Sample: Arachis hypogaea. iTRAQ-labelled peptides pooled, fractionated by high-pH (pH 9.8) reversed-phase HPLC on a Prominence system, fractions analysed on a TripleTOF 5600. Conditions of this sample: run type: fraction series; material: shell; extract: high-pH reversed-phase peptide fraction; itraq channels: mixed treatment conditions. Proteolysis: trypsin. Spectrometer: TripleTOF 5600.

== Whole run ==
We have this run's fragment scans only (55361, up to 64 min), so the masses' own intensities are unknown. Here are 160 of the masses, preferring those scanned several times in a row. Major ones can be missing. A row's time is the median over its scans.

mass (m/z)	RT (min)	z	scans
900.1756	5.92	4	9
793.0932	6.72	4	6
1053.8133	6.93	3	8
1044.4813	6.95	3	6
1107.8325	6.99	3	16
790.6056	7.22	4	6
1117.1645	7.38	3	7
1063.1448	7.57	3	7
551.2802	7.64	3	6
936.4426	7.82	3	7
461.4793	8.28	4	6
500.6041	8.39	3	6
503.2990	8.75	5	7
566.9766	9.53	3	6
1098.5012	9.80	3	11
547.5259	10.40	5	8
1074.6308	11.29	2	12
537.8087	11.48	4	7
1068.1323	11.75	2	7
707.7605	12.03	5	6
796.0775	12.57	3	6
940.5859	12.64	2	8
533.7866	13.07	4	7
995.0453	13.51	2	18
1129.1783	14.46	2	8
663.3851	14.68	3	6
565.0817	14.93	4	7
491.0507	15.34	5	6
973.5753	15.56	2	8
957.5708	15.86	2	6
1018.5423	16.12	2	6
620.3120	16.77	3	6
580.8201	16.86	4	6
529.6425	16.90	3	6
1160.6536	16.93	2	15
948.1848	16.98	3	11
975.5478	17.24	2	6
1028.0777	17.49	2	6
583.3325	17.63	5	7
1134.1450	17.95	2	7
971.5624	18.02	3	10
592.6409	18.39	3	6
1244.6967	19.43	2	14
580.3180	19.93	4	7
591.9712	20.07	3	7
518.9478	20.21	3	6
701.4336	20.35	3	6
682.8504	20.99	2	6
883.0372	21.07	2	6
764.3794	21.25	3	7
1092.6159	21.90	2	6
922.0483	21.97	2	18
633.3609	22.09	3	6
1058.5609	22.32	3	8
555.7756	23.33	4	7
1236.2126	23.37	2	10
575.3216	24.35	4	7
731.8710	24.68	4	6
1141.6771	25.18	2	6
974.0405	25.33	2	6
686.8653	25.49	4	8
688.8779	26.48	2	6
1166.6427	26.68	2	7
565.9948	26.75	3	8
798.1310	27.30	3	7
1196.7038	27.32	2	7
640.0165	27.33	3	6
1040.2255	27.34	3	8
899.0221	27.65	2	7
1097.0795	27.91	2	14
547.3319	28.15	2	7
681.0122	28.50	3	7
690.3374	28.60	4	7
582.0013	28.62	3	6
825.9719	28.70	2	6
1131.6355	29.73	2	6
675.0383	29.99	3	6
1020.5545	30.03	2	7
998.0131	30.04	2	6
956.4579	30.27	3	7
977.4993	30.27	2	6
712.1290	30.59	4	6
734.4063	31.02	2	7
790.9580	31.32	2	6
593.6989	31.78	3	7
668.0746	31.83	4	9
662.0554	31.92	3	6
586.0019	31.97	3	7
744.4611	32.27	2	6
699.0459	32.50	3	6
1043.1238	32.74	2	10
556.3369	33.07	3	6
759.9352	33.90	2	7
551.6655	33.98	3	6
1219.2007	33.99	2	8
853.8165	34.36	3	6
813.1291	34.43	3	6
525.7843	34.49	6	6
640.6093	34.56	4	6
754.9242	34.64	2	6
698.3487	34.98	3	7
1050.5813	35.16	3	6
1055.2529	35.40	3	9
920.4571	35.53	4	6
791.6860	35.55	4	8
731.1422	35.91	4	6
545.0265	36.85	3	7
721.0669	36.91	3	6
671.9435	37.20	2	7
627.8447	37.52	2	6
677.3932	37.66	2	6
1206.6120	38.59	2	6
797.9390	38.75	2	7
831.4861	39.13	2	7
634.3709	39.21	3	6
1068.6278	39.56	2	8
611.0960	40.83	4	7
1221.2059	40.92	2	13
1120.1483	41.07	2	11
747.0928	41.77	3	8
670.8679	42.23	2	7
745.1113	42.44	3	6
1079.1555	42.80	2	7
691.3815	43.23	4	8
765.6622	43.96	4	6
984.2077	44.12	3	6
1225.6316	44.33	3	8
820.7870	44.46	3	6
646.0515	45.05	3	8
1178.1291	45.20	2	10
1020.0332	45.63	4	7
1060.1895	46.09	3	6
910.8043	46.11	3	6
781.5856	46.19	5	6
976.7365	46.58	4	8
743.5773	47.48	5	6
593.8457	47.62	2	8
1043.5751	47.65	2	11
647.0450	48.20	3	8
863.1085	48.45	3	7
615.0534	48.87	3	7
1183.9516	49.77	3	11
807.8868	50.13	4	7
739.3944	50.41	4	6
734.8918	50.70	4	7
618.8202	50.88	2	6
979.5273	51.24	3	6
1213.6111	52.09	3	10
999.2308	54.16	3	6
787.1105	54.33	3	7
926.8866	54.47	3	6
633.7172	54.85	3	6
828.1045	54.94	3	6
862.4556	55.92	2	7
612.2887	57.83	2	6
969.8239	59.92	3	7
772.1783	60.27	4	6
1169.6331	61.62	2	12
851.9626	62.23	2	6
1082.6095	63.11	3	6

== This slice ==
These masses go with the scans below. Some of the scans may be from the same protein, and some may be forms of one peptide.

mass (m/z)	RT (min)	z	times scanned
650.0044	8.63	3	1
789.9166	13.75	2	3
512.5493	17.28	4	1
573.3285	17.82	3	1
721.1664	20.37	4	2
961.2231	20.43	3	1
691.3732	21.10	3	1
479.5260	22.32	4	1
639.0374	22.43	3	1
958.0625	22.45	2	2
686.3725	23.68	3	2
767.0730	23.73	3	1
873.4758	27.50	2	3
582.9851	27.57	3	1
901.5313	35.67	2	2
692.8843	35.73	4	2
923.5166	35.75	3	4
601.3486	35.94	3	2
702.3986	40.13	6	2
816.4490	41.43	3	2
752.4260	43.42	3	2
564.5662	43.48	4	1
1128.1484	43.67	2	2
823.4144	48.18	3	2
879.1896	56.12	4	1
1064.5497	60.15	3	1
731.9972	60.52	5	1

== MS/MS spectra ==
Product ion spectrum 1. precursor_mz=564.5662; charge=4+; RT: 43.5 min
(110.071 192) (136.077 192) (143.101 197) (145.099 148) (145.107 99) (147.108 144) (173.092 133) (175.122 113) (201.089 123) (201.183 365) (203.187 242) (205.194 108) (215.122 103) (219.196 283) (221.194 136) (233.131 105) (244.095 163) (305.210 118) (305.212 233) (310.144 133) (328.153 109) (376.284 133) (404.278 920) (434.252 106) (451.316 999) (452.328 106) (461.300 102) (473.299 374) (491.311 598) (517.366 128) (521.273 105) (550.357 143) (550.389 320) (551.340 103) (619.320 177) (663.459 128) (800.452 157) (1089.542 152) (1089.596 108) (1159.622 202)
Best hit: (itraq8)-VSPETAEAIDQFLVK(itraq8) - very likely
Protein: Zinc finger ZPR1-type domain-containing protein (Ahy_A04g020243, A0A445DHB3)
Peak labels:
- 451.32: y1
- 550.39: y2
- 663.46: y3
- 404.28: b1
- 491.31: b2
- 473.30: b2-H2O
- 800.45: b5-H2O
- 376.28: a1
- 173.09: internal TA
- 305.21: cleaved tag

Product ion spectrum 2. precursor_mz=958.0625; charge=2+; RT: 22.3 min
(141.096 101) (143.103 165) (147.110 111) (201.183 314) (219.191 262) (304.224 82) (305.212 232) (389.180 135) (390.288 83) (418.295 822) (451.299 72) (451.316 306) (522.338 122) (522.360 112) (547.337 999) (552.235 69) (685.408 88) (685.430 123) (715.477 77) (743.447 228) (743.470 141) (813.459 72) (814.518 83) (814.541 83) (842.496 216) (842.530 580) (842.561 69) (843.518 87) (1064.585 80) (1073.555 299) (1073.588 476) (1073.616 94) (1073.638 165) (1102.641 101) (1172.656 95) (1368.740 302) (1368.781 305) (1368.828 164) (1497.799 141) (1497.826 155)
Best hit: (itraq8)-IEPVVPYQYAK(itraq8) - near certain
Protein: Allene oxide synthase (Ahy_B10g106448, A0A444XAV7)
Peak labels:
- 451.32: y1
- 522.36: y2
- 685.41: y3
- 1073.59: y6
- 1172.66: y7
- 1368.78: y9
- 1497.83: y10
- 418.30: b1
- 547.34: b2
- 842.53: b5
- 1102.64: b7
- 389.18: internal PYQ
- 305.21: cleaved tag

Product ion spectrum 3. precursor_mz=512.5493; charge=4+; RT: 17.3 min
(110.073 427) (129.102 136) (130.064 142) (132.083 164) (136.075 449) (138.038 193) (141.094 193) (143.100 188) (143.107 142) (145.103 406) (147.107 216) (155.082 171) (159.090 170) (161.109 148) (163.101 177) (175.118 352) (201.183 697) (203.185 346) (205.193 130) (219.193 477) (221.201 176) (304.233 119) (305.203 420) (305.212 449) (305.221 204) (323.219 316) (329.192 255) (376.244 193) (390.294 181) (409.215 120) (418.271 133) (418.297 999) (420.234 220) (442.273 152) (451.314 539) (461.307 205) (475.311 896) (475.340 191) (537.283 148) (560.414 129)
Best hit: (itraq8)-IGIMPGYIHK(itraq8)PGR - very likely
Protein: Succinate--CoA ligase [ADP-forming] subunit alpha, mitochondrial (Ahy_B05g074385, A0A444YYS4)
Peak labels:
- 175.12: y1
- 329.19: y3
- 418.30: b1
- 475.31: b2
- 390.29: a1
- 560.41: a3
- 110.07: imm H
- 136.08: imm Y
- 305.21: cleaved tag

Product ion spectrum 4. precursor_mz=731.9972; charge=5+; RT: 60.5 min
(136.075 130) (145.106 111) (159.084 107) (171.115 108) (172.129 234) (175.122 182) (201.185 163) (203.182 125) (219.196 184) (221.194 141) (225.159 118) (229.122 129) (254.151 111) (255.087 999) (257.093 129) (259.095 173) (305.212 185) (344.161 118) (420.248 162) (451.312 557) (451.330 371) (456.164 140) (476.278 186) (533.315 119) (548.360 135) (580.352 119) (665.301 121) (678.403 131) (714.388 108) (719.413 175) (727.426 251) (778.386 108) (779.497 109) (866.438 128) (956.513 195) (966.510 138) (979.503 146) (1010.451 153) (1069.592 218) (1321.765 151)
Best hit: (itraq8)-QSHGIELIASENFTSFAVIEALGSALTNK(itraq8) - toss-up
Protein: Serine hydroxymethyltransferase (A0A0A6ZDR9), if the peptide is right
Peak labels:
- 451.31: y1
- 779.50: y4
- 714.39: b4
- 956.51: b6
- 1069.59: b7
- 305.21: cleaved tag

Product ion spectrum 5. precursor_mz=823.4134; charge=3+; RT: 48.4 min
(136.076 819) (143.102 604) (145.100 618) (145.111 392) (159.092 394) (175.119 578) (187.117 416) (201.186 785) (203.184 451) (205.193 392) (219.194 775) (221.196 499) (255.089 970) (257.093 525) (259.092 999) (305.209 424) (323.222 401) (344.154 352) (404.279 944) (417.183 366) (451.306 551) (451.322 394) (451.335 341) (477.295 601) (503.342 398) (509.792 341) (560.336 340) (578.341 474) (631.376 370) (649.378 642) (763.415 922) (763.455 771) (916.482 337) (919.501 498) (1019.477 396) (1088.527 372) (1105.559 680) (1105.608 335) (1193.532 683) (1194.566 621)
Best hit: (itraq8)-TATANLNDAVSSASFNFMFR - very likely
Protein: Allene oxide synthase (Ahy_B10g106448, A0A444XAV7)
Peak labels:
- 175.12: y1
- 1019.48: y8
- 1193.53: y10
- 477.30: b2
- 578.34: b3
- 649.38: b4
- 763.42: b5
- 1105.56: b8
- 560.34: b3-H2O
- 631.38: b4-H2O
- 1088.53: b8-NH3
- 305.21: cleaved tag

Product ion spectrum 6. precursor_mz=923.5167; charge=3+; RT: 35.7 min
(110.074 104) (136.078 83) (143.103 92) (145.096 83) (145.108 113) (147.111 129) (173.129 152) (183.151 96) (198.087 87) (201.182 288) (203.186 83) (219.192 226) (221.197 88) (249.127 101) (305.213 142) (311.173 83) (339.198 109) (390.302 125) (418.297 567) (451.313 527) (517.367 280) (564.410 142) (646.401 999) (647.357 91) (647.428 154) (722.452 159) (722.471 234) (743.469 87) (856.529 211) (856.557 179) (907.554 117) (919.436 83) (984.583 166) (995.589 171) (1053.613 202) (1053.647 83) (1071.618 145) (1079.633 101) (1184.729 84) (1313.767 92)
Best hit: (itraq8)-IVEPIQSIEFTQGDGGAGTIK(itraq8) - near certain
Protein: Bet v I/Major latex protein domain-containing protein (Ahy_B04g070186, A0A444ZFJ7)
Peak labels:
- 451.31: y1
- 564.41: y2
- 722.47: y4
- 907.55: y7
- 418.30: b1
- 517.37: b2
- 646.40: b3
- 743.47: b4
- 856.56: b5
- 1071.62: b7
- 1184.73: b8
- 1313.77: b9
- 647.43: y3-H2O
- 1053.61: b7-H2O
- 390.30: a1
- 305.21: cleaved tag

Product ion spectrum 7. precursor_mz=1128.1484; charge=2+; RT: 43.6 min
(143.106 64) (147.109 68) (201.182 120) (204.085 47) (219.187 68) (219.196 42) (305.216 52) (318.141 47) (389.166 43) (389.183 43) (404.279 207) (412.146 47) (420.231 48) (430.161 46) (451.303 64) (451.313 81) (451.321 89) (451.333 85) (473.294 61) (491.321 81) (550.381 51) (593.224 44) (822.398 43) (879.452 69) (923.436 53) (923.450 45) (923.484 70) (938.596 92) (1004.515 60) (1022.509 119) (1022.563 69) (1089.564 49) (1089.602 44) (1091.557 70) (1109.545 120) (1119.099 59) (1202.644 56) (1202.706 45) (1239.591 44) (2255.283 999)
The same neutral mass as scan 1, in a different charge state and at about the same time. Recurring here: that scan's b1, b2, y1 and y2.
Best hit: (itraq8)-VSPETAEAIDQFLVK(itraq8) - near certain
Protein: Zinc finger ZPR1-type domain-containing protein (Ahy_A04g020243, A0A445DHB3)
Peak labels:
- 451.32: y1
- 550.38: y2
- 938.60: y5
- 404.28: b1
- 491.32: b2
- 1089.56: b8
- 1202.64: b9
- 473.29: b2-H2O

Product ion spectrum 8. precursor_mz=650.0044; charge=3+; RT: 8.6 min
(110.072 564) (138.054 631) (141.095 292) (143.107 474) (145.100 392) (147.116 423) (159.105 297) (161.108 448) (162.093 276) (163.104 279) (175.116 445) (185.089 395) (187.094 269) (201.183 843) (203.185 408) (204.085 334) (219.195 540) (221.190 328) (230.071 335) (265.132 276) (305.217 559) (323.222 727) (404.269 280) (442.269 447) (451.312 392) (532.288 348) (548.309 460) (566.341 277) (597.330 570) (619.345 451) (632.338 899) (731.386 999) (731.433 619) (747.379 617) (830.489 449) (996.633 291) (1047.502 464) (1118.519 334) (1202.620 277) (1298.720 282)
Best hit: (itraq8)-NEAQAGGN(deam)AVVTEQVR - toss-up; or (itraq8)-NEAQ(deam)AGGNAVVTEQVR - long shot
Protein: Zinc finger ZPR1-type domain-containing protein (Ahy_A04g020243, A0A445DHB3), if the peptide is right
Peak labels (top candidate):
- 175.12: y1
- 632.34: y5
- 830.49: y7
- 548.31: b2
- 619.35: b3
- 747.38: b4
- 1047.50: b8
- 1118.52: b9

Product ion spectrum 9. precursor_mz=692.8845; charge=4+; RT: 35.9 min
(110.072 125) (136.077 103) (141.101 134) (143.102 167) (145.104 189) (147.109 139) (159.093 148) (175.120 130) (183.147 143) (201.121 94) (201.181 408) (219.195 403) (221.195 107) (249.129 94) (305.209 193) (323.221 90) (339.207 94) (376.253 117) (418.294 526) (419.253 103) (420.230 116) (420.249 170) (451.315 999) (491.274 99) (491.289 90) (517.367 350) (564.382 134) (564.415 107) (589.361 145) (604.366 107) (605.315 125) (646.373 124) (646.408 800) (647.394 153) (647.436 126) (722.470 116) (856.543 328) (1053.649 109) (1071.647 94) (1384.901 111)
The same neutral mass as scan 6, at another charge and at about the same time. Shared peaks include scan 6's b1, b2, b3, b5, y1 and y4.
Best hit: (itraq8)-IVEPIQSIEFTQGDGGAGTIK(itraq8) - very likely
Protein: Bet v I/Major latex protein domain-containing protein (Ahy_B04g070186, A0A444ZFJ7)
Peak labels:
- 451.32: y1
- 722.47: y4
- 418.29: b1
- 517.37: b2
- 646.41: b3
- 856.54: b5
- 1071.65: b7
- 647.44: y3-H2O

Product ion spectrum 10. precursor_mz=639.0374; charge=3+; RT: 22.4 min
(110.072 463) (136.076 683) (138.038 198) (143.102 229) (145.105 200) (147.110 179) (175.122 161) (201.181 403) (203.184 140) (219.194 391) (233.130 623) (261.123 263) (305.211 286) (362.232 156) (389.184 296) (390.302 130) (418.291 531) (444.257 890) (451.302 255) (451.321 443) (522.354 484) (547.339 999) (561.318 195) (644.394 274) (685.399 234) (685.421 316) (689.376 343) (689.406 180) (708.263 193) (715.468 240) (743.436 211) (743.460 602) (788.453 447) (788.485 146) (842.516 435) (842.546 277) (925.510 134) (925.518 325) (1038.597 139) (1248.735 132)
Same neutral mass as scan 2, in a different charge state and at about the same time. Shared peaks include scan 2's b1, b2, b5, y1, y2 and y3.
Best hit: (itraq8)-IEPVVPYQYAK(itraq8) - near certain
Protein: Allene oxide synthase (Ahy_B10g106448, A0A444XAV7)
Peak labels:
- 451.32: y1
- 522.35: y2
- 685.42: y3
- 418.29: b1
- 547.34: b2
- 644.39: b3
- 743.46: b4
- 842.52: b5
- 390.30: a1
- 715.47: a4
- 389.18: internal PYQ
- 136.08: imm Y
- 305.21: cleaved tag

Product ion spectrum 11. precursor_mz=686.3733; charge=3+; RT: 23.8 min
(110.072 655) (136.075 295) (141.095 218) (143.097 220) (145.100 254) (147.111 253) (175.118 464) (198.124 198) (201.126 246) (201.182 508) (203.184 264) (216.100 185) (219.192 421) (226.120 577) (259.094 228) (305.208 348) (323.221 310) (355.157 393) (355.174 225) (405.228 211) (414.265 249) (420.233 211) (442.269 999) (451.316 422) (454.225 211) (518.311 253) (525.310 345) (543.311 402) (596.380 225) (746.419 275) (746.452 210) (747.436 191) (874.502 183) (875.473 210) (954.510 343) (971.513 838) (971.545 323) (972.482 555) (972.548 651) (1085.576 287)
Best hit: (itraq8)-HTVNTDLPQEVLMVR via the M+1 peak - very likely
Protein: Uncharacterized protein (Ahy_A05g021782, A0A445CYB3)
Peak labels:
- 175.12: y1
- 405.23: y3
- 518.31: y4
- 746.42: y6
- 971.55: y8
- 442.27: b1
- 543.31: b2
- 1085.58: b7
- 525.31: b2-H2O
- 420.23: b5-H2O 2+
- 954.51: b6-H2O
- 355.16: internal PQE
- 454.23: internal DLPQ
- 110.07: imm H
- 972.55: y8 iso1

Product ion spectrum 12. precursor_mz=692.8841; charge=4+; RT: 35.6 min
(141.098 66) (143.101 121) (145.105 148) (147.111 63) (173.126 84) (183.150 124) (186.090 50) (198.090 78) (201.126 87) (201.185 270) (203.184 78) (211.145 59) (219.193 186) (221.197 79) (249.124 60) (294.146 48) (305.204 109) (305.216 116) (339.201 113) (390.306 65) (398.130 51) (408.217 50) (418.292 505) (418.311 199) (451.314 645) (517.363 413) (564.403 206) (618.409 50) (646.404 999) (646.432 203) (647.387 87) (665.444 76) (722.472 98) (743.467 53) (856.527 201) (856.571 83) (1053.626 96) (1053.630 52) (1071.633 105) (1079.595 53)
The same precursor as scan 9 and at about the same time. The peaks in common include scan 9's b1, b2, b3, b7, y1 and y4.
Best hit: (itraq8)-IVEPIQSIEFTQGDGGAGTIK(itraq8) - near certain
Protein: Bet v I/Major latex protein domain-containing protein (Ahy_B04g070186, A0A444ZFJ7)
Peak labels:
- 451.31: y1
- 564.40: y2
- 665.44: y3
- 722.47: y4
- 1079.60: y9
- 418.29: b1
- 517.36: b2
- 646.40: b3
- 743.47: b4
- 1071.63: b7
- 1053.63: b7-H2O
- 390.31: a1
- 618.41: a3
- 183.15: internal PI-CO
- 211.15: internal PI
- 249.12: internal FT
- 339.20: internal PIQ

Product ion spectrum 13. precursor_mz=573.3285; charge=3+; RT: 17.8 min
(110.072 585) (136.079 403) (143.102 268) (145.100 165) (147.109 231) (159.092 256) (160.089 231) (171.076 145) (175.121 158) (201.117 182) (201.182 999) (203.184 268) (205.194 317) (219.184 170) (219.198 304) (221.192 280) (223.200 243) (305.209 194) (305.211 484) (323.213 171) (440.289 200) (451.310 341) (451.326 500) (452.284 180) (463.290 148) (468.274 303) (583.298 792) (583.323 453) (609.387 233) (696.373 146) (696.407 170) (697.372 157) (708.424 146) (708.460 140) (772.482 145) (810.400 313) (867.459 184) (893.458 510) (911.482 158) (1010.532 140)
Best hit: (itraq8)-YDLNTVVSAK(itraq8) - near certain
Protein: 16 kDa subunit of oxygen evolving system of photosystem II (Ahy_A02g009518, A0A445EH87)
Peak labels:
- 451.33: y1
- 609.39: y3
- 708.46: y4
- 468.27: b1
- 583.30: b2
- 696.37: b3
- 911.48: b5
- 1010.53: b6
- 893.46: b5-H2O
- 440.29: a1
- 136.08: imm Y
- 305.21: cleaved tag

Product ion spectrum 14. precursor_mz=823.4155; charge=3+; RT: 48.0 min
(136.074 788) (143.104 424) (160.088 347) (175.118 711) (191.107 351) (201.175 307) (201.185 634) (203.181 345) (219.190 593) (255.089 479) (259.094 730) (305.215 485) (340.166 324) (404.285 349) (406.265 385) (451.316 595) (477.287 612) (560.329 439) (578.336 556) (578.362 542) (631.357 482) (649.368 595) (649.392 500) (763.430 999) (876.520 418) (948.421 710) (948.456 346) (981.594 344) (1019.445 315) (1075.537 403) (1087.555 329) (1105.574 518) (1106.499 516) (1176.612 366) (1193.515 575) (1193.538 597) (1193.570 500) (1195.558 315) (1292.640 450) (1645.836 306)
The same precursor as scan 5 and at about the same time. The peaks in common include scan 5's b3, b4, b5, b8, y1 and y10.
Best hit: (itraq8)-TATANLNDAVSSASFNFMFR - near certain
Protein: Allene oxide synthase (Ahy_B10g106448, A0A444XAV7)
Peak labels:
- 175.12: y1
- 948.46: y7
- 1106.50: y9
- 1193.54: y10
- 406.27: b1
- 578.34: b3
- 649.39: b4
- 763.43: b5
- 876.52: b6
- 1105.57: b8
- 1176.61: b9
- 560.33: b3-H2O
- 1087.56: b8-H2O
- 305.22: cleaved tag

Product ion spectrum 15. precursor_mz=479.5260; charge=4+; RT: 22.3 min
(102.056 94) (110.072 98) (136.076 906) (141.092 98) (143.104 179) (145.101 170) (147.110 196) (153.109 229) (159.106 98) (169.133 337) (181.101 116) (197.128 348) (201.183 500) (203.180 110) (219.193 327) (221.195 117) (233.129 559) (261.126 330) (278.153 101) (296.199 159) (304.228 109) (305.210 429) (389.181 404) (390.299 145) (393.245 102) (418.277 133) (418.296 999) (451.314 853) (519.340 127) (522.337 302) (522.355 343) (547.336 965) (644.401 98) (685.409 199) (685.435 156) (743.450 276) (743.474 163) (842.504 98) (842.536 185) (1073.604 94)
The same neutral mass as scan 10, in a different charge state and at about the same time. The peaks in common include scan 10's b1, b2, b3, b4, b5, y1, y2 and y3.
Best hit: (itraq8)-IEPVVPYQYAK(itraq8) - near certain
Protein: Allene oxide synthase (Ahy_B10g106448, A0A444XAV7)
Peak labels:
- 451.31: y1
- 522.36: y2
- 685.41: y3
- 1073.60: y6
- 418.30: b1
- 547.34: b2
- 644.40: b3
- 743.45: b4
- 842.54: b5
- 390.30: a1
- 519.34: a2
- 169.13: internal PV-CO
- 197.13: internal PV
- 296.20: internal PVV
- 389.18: internal PYQ
- 393.25: internal PVVP
- 102.06: imm E
- 136.08: imm Y
- 305.21: cleaved tag

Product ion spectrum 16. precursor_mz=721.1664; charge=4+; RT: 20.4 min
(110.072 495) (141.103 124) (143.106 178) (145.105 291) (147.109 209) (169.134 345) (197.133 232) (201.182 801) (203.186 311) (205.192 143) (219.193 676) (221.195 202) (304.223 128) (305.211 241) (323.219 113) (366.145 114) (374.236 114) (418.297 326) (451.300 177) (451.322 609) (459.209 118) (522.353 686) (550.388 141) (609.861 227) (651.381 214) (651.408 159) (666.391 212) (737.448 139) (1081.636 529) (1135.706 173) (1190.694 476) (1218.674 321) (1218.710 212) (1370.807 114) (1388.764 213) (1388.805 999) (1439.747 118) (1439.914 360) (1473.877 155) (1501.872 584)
Best hit: (itraq8)-K(itraq8)GGTEHLGLPVFNTVAEAK(itraq8) via the M+1 peak - toss-up; or (itraq8)-K(itraq8)GGTEHLGLPVFN(deam)TVAEAK(itraq8) - long shot
Protein: Succinate--CoA ligase [ADP-forming] subunit alpha, mitochondrial (Ahy_B05g074385, A0A444YYS4)
Peak labels (top candidate):
- 451.32: y1
- 522.35: y2
- 651.41: y3
- 1081.64: b5
- 1218.71: b6
- 609.86: b6 2+
- 666.39: b7 2+
- 1388.81: b8
- 1501.87: b9
- 1370.81: b8-H2O
- 110.07: imm H
- 305.21: cleaved tag

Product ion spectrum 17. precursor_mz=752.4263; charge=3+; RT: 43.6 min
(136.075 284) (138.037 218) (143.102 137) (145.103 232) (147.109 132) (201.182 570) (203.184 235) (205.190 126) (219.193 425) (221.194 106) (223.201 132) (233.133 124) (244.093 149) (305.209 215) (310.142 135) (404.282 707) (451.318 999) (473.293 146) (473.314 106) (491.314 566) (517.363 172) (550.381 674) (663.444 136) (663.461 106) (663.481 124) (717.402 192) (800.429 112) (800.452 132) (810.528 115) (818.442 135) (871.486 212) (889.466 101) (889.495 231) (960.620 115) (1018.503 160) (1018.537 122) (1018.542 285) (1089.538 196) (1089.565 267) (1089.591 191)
The same neutral mass as scan 1, at another charge and at about the same time. Recurring here: that scan's b1, b2, y1, y2 and y3.
Best hit: (itraq8)-VSPETAEAIDQFLVK(itraq8) - near certain
Protein: Zinc finger ZPR1-type domain-containing protein (Ahy_A04g020243, A0A445DHB3)
Peak labels:
- 451.32: y1
- 550.38: y2
- 663.46: y3
- 810.53: y4
- 404.28: b1
- 491.31: b2
- 717.40: b4
- 818.44: b5
- 889.50: b6
- 1018.54: b7
- 1089.57: b8
- 473.29: b2-H2O
- 800.45: b5-H2O
- 871.49: b6-H2O
- 244.09: internal DQ
- 305.21: cleaved tag

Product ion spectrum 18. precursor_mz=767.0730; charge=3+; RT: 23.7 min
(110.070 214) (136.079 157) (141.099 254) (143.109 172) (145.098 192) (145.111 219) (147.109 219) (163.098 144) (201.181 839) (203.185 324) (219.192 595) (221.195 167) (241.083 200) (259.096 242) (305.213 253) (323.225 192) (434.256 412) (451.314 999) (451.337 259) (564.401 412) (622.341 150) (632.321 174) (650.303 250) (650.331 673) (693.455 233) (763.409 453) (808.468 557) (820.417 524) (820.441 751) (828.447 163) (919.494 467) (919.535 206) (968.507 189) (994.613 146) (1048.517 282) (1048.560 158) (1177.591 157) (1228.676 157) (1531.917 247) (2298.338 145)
Best hit: (itraq8)-ESEIGVEEQSVDELK(itraq8) - near certain
Protein: RCK N-terminal domain-containing protein (Ahy_A04g018353, A0A445DDG4)
Peak labels:
- 451.31: y1
- 564.40: y2
- 693.46: y3
- 808.47: y4
- 434.26: b1
- 650.33: b3
- 763.41: b4
- 820.44: b5
- 919.49: b6
- 1048.56: b7
- 1177.59: b8
- 632.32: b3-H2O
- 622.34: a3
- 305.21: cleaved tag

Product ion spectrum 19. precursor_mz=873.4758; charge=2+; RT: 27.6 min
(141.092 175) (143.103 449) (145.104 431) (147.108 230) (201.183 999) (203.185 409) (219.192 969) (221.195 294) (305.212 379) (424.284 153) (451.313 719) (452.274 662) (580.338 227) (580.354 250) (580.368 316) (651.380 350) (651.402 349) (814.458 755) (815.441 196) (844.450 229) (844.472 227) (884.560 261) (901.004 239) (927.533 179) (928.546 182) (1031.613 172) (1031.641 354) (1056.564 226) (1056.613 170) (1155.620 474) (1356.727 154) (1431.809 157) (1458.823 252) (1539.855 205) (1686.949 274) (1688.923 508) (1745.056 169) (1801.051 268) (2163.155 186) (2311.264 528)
Best hit: (itraq8)-DAIDGIMGSMK(itraq8) - toss-up
Protein: argininosuccinate lyase (Ahy_A08g038550, A0A445BTQ3), if the peptide is right
Peak labels:
- 451.31: y1
- 651.38: y3-H2O
- 305.21: cleaved tag

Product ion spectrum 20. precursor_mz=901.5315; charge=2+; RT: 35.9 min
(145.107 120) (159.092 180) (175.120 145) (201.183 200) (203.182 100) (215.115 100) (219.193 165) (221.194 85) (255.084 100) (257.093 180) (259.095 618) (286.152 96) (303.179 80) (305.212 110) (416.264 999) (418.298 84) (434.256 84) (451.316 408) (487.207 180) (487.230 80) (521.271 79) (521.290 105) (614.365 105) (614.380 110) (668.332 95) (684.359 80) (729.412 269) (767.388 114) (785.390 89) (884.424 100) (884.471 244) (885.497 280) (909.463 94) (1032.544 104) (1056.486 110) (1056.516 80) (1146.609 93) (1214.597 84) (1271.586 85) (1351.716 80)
Best hit: (itraq8)-EFSQLVTEIK(itraq8) - toss-up; or (itraq8)-LVTLEANLVELQR - long shot
Protein: Uncharacterized protein (Ahy_A05g021782, A0A445CYB3), if the peptide is right
Peak labels (top candidate):
- 451.32: y1
- 434.26: b1
- 1351.72: b9
- 305.21: cleaved tag

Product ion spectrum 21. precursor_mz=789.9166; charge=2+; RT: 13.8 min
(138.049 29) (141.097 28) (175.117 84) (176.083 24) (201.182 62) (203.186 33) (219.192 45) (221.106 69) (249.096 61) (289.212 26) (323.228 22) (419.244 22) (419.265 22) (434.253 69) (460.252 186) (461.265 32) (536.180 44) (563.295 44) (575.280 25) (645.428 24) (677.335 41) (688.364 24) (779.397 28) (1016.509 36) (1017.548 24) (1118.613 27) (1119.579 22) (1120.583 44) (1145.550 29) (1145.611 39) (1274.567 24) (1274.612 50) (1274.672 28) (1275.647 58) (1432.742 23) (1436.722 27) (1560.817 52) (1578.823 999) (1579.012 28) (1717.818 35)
Best hit: (itraq8)-EEGGITIN(deam)GVER - near certain
Protein: Allene oxide synthase (Ahy_B10g106448, A0A444XAV7)
Peak labels:
- 175.12: y1
- 460.25: y4
- 575.28: y5
- 688.36: y6
- 434.25: b1
- 563.30: b2
- 677.34: b4
- 1119.58: b8
- 1578.82: parent

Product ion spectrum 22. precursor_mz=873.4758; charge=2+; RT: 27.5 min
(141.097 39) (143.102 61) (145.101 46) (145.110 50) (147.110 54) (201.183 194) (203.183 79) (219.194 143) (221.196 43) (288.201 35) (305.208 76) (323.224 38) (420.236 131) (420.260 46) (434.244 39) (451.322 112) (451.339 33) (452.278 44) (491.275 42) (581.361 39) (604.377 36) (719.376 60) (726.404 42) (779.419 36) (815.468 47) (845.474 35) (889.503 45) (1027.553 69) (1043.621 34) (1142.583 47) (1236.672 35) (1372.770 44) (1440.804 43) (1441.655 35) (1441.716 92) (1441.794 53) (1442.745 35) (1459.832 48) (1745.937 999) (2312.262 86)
Best hit: (itraq8)-DAIDGIMGSMK(itraq8) - near certain
Protein: argininosuccinate lyase (Ahy_A08g038550, A0A445BTQ3)
Peak labels:
- 451.32: y1
- 726.40: y4
- 1027.55: y7
- 1142.58: y8
- 420.24: b1
- 491.28: b2
- 719.38: b4
- 889.50: b6
- 1745.94: parent

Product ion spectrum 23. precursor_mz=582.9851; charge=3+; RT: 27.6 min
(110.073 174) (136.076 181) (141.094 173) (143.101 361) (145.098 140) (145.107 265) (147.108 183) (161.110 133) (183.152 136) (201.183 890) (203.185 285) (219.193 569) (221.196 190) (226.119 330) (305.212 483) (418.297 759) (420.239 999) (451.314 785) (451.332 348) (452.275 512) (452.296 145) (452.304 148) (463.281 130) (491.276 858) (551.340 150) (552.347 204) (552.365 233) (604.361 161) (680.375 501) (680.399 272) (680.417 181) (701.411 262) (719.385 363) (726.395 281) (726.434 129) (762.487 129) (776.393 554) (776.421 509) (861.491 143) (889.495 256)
Best hit: (itraq8)-DAIDGIMGSMK(itraq8) via the M+1 peak - near certain
Protein: argininosuccinate lyase (Ahy_A08g038550, A0A445BTQ3)
Peak labels:
- 451.31: y1
- 420.24: b1
- 491.28: b2
- 604.36: b3
- 719.39: b4
- 889.50: b6
- 463.28: a2
- 305.21: cleaved tag

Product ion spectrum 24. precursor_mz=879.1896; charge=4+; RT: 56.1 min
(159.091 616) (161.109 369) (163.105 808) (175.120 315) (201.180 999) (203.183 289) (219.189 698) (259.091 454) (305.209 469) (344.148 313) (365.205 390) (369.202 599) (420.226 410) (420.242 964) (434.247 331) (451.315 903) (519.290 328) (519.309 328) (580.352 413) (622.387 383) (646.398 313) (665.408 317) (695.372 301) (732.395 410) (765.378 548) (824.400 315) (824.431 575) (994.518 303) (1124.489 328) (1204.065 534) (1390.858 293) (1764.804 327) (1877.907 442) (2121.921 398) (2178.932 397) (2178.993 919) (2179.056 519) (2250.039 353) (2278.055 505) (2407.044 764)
Best hit: (itraq8)-DVMDEDDLIERELEDGVELAVEDEK(itraq8) - near certain
Protein: B-like cyclin (Ahy_A04g020309, A0A445DHE7)
Peak labels:
- 451.32: y1
- 580.35: y2
- 824.43: y4
- 994.52: y6
- 420.24: b1
- 519.31: b2
- 765.38: b4
- 1124.49: b7
- 1764.80: b12
- 1877.91: b13
- 2178.99: b16
- 2278.06: b17
- 1204.07: b18 2+

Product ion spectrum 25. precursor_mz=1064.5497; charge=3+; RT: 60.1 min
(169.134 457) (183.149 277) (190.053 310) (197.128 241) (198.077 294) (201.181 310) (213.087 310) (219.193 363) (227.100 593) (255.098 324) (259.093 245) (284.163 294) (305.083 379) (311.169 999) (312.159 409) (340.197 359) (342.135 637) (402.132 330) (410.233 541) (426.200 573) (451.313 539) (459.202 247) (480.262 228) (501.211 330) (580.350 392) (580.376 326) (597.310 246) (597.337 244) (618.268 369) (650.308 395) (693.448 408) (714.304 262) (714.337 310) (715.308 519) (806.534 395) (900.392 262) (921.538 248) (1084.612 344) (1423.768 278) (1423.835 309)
Best hit: (ac)-M(ox)DPVNVWGNTPLATVDPEIYDLIEK(itraq8) - near certain
Protein: Serine hydroxymethyltransferase (A0A0A6ZDR9)
Peak labels:
- 451.31: y1
- 580.35: y2
- 693.45: y3
- 806.53: y4
- 921.54: y5
- 1084.61: y6
- 190.05: b1
- 305.08: b2
- 402.13: b3
- 501.21: b4
- 714.30: b6
- 900.39: b7
- 311.17: internal PVN
- 426.20: internal DPVN
- 459.20: internal WGNT

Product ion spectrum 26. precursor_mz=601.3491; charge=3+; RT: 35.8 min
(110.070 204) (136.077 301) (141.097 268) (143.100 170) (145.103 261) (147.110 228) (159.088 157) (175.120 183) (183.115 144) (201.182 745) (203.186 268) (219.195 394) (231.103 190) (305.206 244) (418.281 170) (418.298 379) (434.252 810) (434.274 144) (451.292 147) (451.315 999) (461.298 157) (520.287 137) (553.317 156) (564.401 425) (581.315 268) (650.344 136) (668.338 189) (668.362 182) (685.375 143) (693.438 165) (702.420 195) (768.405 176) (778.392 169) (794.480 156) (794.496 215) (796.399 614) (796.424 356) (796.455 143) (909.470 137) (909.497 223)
Best hit: (itraq8)-EFSQLVTEIK(itraq8) - near certain
Protein: Uncharacterized protein (Ahy_A05g021782, A0A445CYB3)
Peak labels:
- 451.32: y1
- 564.40: y2
- 693.44: y3
- 794.50: y4
- 434.25: b1
- 581.32: b2
- 668.36: b3
- 796.42: b4
- 909.50: b5
- 650.34: b3-H2O
- 778.39: b4-H2O

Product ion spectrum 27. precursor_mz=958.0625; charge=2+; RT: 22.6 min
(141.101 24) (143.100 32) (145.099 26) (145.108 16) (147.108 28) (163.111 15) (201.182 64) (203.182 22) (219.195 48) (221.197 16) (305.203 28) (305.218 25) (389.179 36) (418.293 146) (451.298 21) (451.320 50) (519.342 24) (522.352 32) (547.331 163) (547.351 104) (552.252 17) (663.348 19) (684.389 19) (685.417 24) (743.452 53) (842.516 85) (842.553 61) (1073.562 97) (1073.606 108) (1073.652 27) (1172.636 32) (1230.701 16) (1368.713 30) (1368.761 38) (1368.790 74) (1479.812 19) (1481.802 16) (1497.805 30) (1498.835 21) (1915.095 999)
The same precursor as scan 2 and at about the same time. Recurring here: that scan's b5, y1, y2, y3, y6, y7, y9 and y10.
Best hit: (itraq8)-IEPVVPYQYAK(itraq8) - near certain
Protein: Allene oxide synthase (Ahy_B10g106448, A0A444XAV7)
Peak labels:
- 451.32: y1
- 522.35: y2
- 685.42: y3
- 1073.61: y6
- 1172.64: y7
- 1368.79: y9
- 1497.81: y10
- 418.29: b1
- 547.33: b2
- 743.45: b4
- 842.52: b5
- 1230.70: b8
- 1479.81: y10-H2O
- 519.34: a2
- 1915.10: parent
- 389.18: internal PYQ

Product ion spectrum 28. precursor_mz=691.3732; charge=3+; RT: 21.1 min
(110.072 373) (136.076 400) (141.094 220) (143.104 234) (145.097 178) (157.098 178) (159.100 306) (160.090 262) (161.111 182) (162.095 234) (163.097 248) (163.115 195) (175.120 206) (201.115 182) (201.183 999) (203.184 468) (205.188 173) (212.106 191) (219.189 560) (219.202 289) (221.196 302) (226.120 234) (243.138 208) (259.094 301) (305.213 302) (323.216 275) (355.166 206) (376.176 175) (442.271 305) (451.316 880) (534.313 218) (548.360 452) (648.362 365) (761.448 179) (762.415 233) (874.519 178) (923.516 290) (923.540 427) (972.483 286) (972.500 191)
Best hit: (itraq8)-HTVNTDLPQEVLM(ox)VR - very likely
Protein: Uncharacterized protein (Ahy_A05g021782, A0A445CYB3)
Peak labels:
- 175.12: y1
- 534.31: y4
- 762.42: y6
- 442.27: b1
- 972.50: b6
- 110.07: imm H
- 305.21: cleaved tag

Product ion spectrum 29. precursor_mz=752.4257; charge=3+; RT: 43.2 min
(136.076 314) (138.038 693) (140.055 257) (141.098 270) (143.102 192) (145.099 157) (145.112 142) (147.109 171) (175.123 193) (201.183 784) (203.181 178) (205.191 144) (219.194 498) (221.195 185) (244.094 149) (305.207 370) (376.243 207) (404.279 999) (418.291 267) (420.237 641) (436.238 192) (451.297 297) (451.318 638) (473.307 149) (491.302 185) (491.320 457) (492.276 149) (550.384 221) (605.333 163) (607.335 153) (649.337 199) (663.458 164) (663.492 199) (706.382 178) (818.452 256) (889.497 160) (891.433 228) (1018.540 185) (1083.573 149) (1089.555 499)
The same precursor as scan 17 and at about the same time. Shared peaks include scan 17's b2, b5, b6, b7, b8, y1, y2 and y3.
Best hit: (itraq8)-VSPETAEAIDQFLVK(itraq8) - near certain
Protein: Zinc finger ZPR1-type domain-containing protein (Ahy_A04g020243, A0A445DHB3)
Peak labels:
- 451.32: y1
- 550.38: y2
- 663.46: y3
- 404.28: b1
- 491.32: b2
- 818.45: b5
- 889.50: b6
- 1018.54: b7
- 1089.56: b8
- 473.31: b2-H2O

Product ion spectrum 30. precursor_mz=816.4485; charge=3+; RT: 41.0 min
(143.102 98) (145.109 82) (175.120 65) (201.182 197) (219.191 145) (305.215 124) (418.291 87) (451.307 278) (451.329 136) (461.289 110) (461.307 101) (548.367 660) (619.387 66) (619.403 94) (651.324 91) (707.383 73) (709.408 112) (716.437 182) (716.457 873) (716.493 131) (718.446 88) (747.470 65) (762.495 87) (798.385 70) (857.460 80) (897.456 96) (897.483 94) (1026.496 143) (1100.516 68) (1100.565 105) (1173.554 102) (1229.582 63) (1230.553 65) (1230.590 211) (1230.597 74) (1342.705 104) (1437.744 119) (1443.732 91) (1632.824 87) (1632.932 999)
Best hit: (itraq8)-GSSDFVEFGAGDLVTIPK(itraq8) - very likely
Protein: (S)-ureidoglycine aminohydrolase cupin domain-containing protein (Ahy_A06g027816, A0A444YMD7)
Peak labels:
- 451.31: y1
- 548.37: y2
- 762.50: y4
- 651.32: b4
- 798.39: b5
- 897.46: b6
- 1026.50: b7
- 1173.55: b8
- 1230.60: b9
Probable second peptide in the scan: (itraq8)-GVFTFEDEITSTVPPAK(itraq8), charge 3, m/z 816.12; its peaks: y3 619.40, b4 709.41, y4 716.46, b8 1229.58

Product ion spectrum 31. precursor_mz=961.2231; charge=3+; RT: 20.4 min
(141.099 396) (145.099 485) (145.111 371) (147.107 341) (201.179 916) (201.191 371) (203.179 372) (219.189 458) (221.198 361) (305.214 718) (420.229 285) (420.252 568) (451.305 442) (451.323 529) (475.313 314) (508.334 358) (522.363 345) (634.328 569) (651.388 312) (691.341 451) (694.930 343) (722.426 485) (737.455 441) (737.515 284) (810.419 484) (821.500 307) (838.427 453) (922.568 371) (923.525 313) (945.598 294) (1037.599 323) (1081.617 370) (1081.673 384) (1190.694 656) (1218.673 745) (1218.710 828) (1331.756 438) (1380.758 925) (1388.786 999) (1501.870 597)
Best hit: (itraq8)-K(itraq8)GGTEHLGLPVFNTVAEAK(itraq8) via the M+1 peak - long shot; or (itraq8)-K(itraq8)GGTEHLGLPVFN(deam)TVAEAK(itraq8) - long shot
Protein: Succinate--CoA ligase [ADP-forming] subunit alpha, mitochondrial (Ahy_B05g074385, A0A444YYS4), if the peptide is right
Peak labels (top candidate):
- 451.32: y1
- 522.36: y2
- 651.39: y3
- 722.43: y4
- 821.50: y5
- 922.57: y6
- 737.52: b1
- 1218.71: b6
- 1388.79: b8
- 1501.87: b9
- 305.21: cleaved tag

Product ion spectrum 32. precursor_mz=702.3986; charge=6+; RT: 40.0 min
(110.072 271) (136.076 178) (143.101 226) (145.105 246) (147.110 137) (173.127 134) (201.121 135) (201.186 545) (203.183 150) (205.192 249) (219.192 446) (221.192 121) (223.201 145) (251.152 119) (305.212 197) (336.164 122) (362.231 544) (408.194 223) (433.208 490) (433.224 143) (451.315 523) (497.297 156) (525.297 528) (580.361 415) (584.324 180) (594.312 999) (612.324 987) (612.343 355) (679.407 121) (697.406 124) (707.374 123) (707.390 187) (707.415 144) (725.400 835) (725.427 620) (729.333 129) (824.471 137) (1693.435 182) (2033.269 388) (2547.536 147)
Best hit: (itraq8)-GYSLVTSGTENHLVLWDLRPLGLTGNK(itraq8)VEK(itraq8) - very likely
Protein: Serine hydroxymethyltransferase (A0A0A6ZDR9)
Peak labels:
- 451.32: y1
- 580.36: y2
- 2033.27: y13
- 1693.44: y25 2+
- 362.23: b1
- 525.30: b2
- 612.32: b3
- 725.43: b4
- 824.47: b5
- 594.31: b3-H2O
- 707.42: b4-H2O
- 497.30: a2
- 584.32: a3
- 173.13: internal SL-CO
- 201.12: internal SL
- 110.07: imm H
- 136.08: imm Y
- 305.21: cleaved tag

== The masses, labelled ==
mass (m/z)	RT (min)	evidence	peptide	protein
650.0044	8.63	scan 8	(itraq8)-NEAQAGGN(deam)AVVTEQVR (only a guess)	Zinc finger ZPR1-type domain-containing protein (A0A445DHB3), if the peptide is right
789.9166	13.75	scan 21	(itraq8)-EEGGITIN(deam)GVER	Allene oxide synthase (A0A444XAV7)
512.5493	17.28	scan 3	(itraq8)-IGIMPGYIHK(itraq8)PGR	Succinate--CoA ligase [ADP-forming] subunit alpha, mitochondrial (A0A444YYS4)
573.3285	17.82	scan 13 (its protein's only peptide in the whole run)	(itraq8)-YDLNTVVSAK(itraq8)	16 kDa subunit of oxygen evolving system of photosystem II (A0A445EH87) (rests on one peptide)
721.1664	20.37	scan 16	(itraq8)-K(itraq8)GGTEHLGLPVFNTVAEAK(itraq8) via the M+1 peak (uncertain)	Succinate--CoA ligase [ADP-forming] subunit alpha, mitochondrial (A0A444YYS4)
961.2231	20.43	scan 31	(itraq8)-K(itraq8)GGTEHLGLPVFNTVAEAK(itraq8) via the M+1 peak (only a guess)	Succinate--CoA ligase [ADP-forming] subunit alpha, mitochondrial (A0A444YYS4), if the peptide is right
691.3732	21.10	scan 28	(itraq8)-HTVNTDLPQEVLM(ox)VR	Uncharacterized protein (A0A445CYB3)
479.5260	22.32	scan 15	(itraq8)-IEPVVPYQYAK(itraq8)	Allene oxide synthase (A0A444XAV7)
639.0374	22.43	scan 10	(itraq8)-IEPVVPYQYAK(itraq8)	Allene oxide synthase (A0A444XAV7)
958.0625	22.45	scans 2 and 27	(itraq8)-IEPVVPYQYAK(itraq8)	Allene oxide synthase (A0A444XAV7)
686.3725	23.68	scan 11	(itraq8)-HTVNTDLPQEVLMVR via the M+1 peak	Uncharacterized protein (A0A445CYB3)
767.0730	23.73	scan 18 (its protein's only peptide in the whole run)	(itraq8)-ESEIGVEEQSVDELK(itraq8)	RCK N-terminal domain-containing protein (A0A445DDG4) (rests on one peptide)
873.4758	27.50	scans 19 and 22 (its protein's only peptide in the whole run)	(itraq8)-DAIDGIMGSMK(itraq8)	argininosuccinate lyase (A0A445BTQ3) (rests on one peptide)
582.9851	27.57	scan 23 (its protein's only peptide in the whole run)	(itraq8)-DAIDGIMGSMK(itraq8) via the M+1 peak	argininosuccinate lyase (A0A445BTQ3) (rests on one peptide)
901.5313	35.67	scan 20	(itraq8)-EFSQLVTEIK(itraq8) (uncertain)	Uncharacterized protein (A0A445CYB3), if the peptide is right
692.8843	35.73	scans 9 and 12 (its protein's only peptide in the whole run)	(itraq8)-IVEPIQSIEFTQGDGGAGTIK(itraq8)	Bet v I/Major latex protein domain-containing protein (A0A444ZFJ7) (rests on one peptide)
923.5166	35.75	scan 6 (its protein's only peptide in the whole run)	(itraq8)-IVEPIQSIEFTQGDGGAGTIK(itraq8)	Bet v I/Major latex protein domain-containing protein (A0A444ZFJ7) (rests on one peptide)
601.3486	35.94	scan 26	(itraq8)-EFSQLVTEIK(itraq8)	Uncharacterized protein (A0A445CYB3)
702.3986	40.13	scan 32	(itraq8)-GYSLVTSGTENHLVLWDLRPLGLTGNK(itraq8)VEK(itraq8)	Serine hydroxymethyltransferase (A0A0A6ZDR9)
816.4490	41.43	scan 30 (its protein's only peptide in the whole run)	(itraq8)-GSSDFVEFGAGDLVTIPK(itraq8)	(S)-ureidoglycine aminohydrolase cupin domain-containing protein (A0A444YMD7) (rests on one peptide)
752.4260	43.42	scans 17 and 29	(itraq8)-VSPETAEAIDQFLVK(itraq8)	Zinc finger ZPR1-type domain-containing protein (A0A445DHB3)
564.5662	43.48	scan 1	(itraq8)-VSPETAEAIDQFLVK(itraq8)	Zinc finger ZPR1-type domain-containing protein (A0A445DHB3)
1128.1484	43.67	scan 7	(itraq8)-VSPETAEAIDQFLVK(itraq8)	Zinc finger ZPR1-type domain-containing protein (A0A445DHB3)
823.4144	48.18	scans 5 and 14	(itraq8)-TATANLNDAVSSASFNFMFR	Allene oxide synthase (A0A444XAV7)
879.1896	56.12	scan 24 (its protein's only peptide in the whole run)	(itraq8)-DVMDEDDLIERELEDGVELAVEDEK(itraq8)	B-like cyclin (A0A445DHE7) (rests on one peptide)
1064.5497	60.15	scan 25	(ac)-M(ox)DPVNVWGNTPLATVDPEIYDLIEK(itraq8)	Serine hydroxymethyltransferase (A0A0A6ZDR9)
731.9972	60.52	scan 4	(itraq8)-QSHGIELIASENFTSFAVIEALGSALTNK(itraq8) (uncertain)	Serine hydroxymethyltransferase (A0A0A6ZDR9), if the peptide is right

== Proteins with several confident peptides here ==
- Scans 2, 5, 10, 14, 15, 21 and 27: 3 peptides of Allene oxide synthase (Ahy_B10g106448, A0A444XAV7). These scans cover residues 163-182, 321-332 and 346-356 of its 482 residues.
- Scans 3 and 16: 2 peptides of Succinate--CoA ligase [ADP-forming] subunit alpha, mitochondrial (Ahy_B05g074385, A0A444YYS4). These scans cover residues 74-92 and 167-179 of its 328 residues. Scan 31 may belong here too.
- Scans 11, 26 and 28: 2 peptides of Uncharacterized protein (Ahy_A05g021782, A0A445CYB3). These scans cover residues 298-322 of its 361 residues. Scan 20 may belong here too.
- Scans 25 and 32: 2 peptides of Serine hydroxymethyltransferase (A0A0A6ZDR9). These scans cover residues 1-25 and 333-362 of its 471 residues. Scan 4 may belong here too.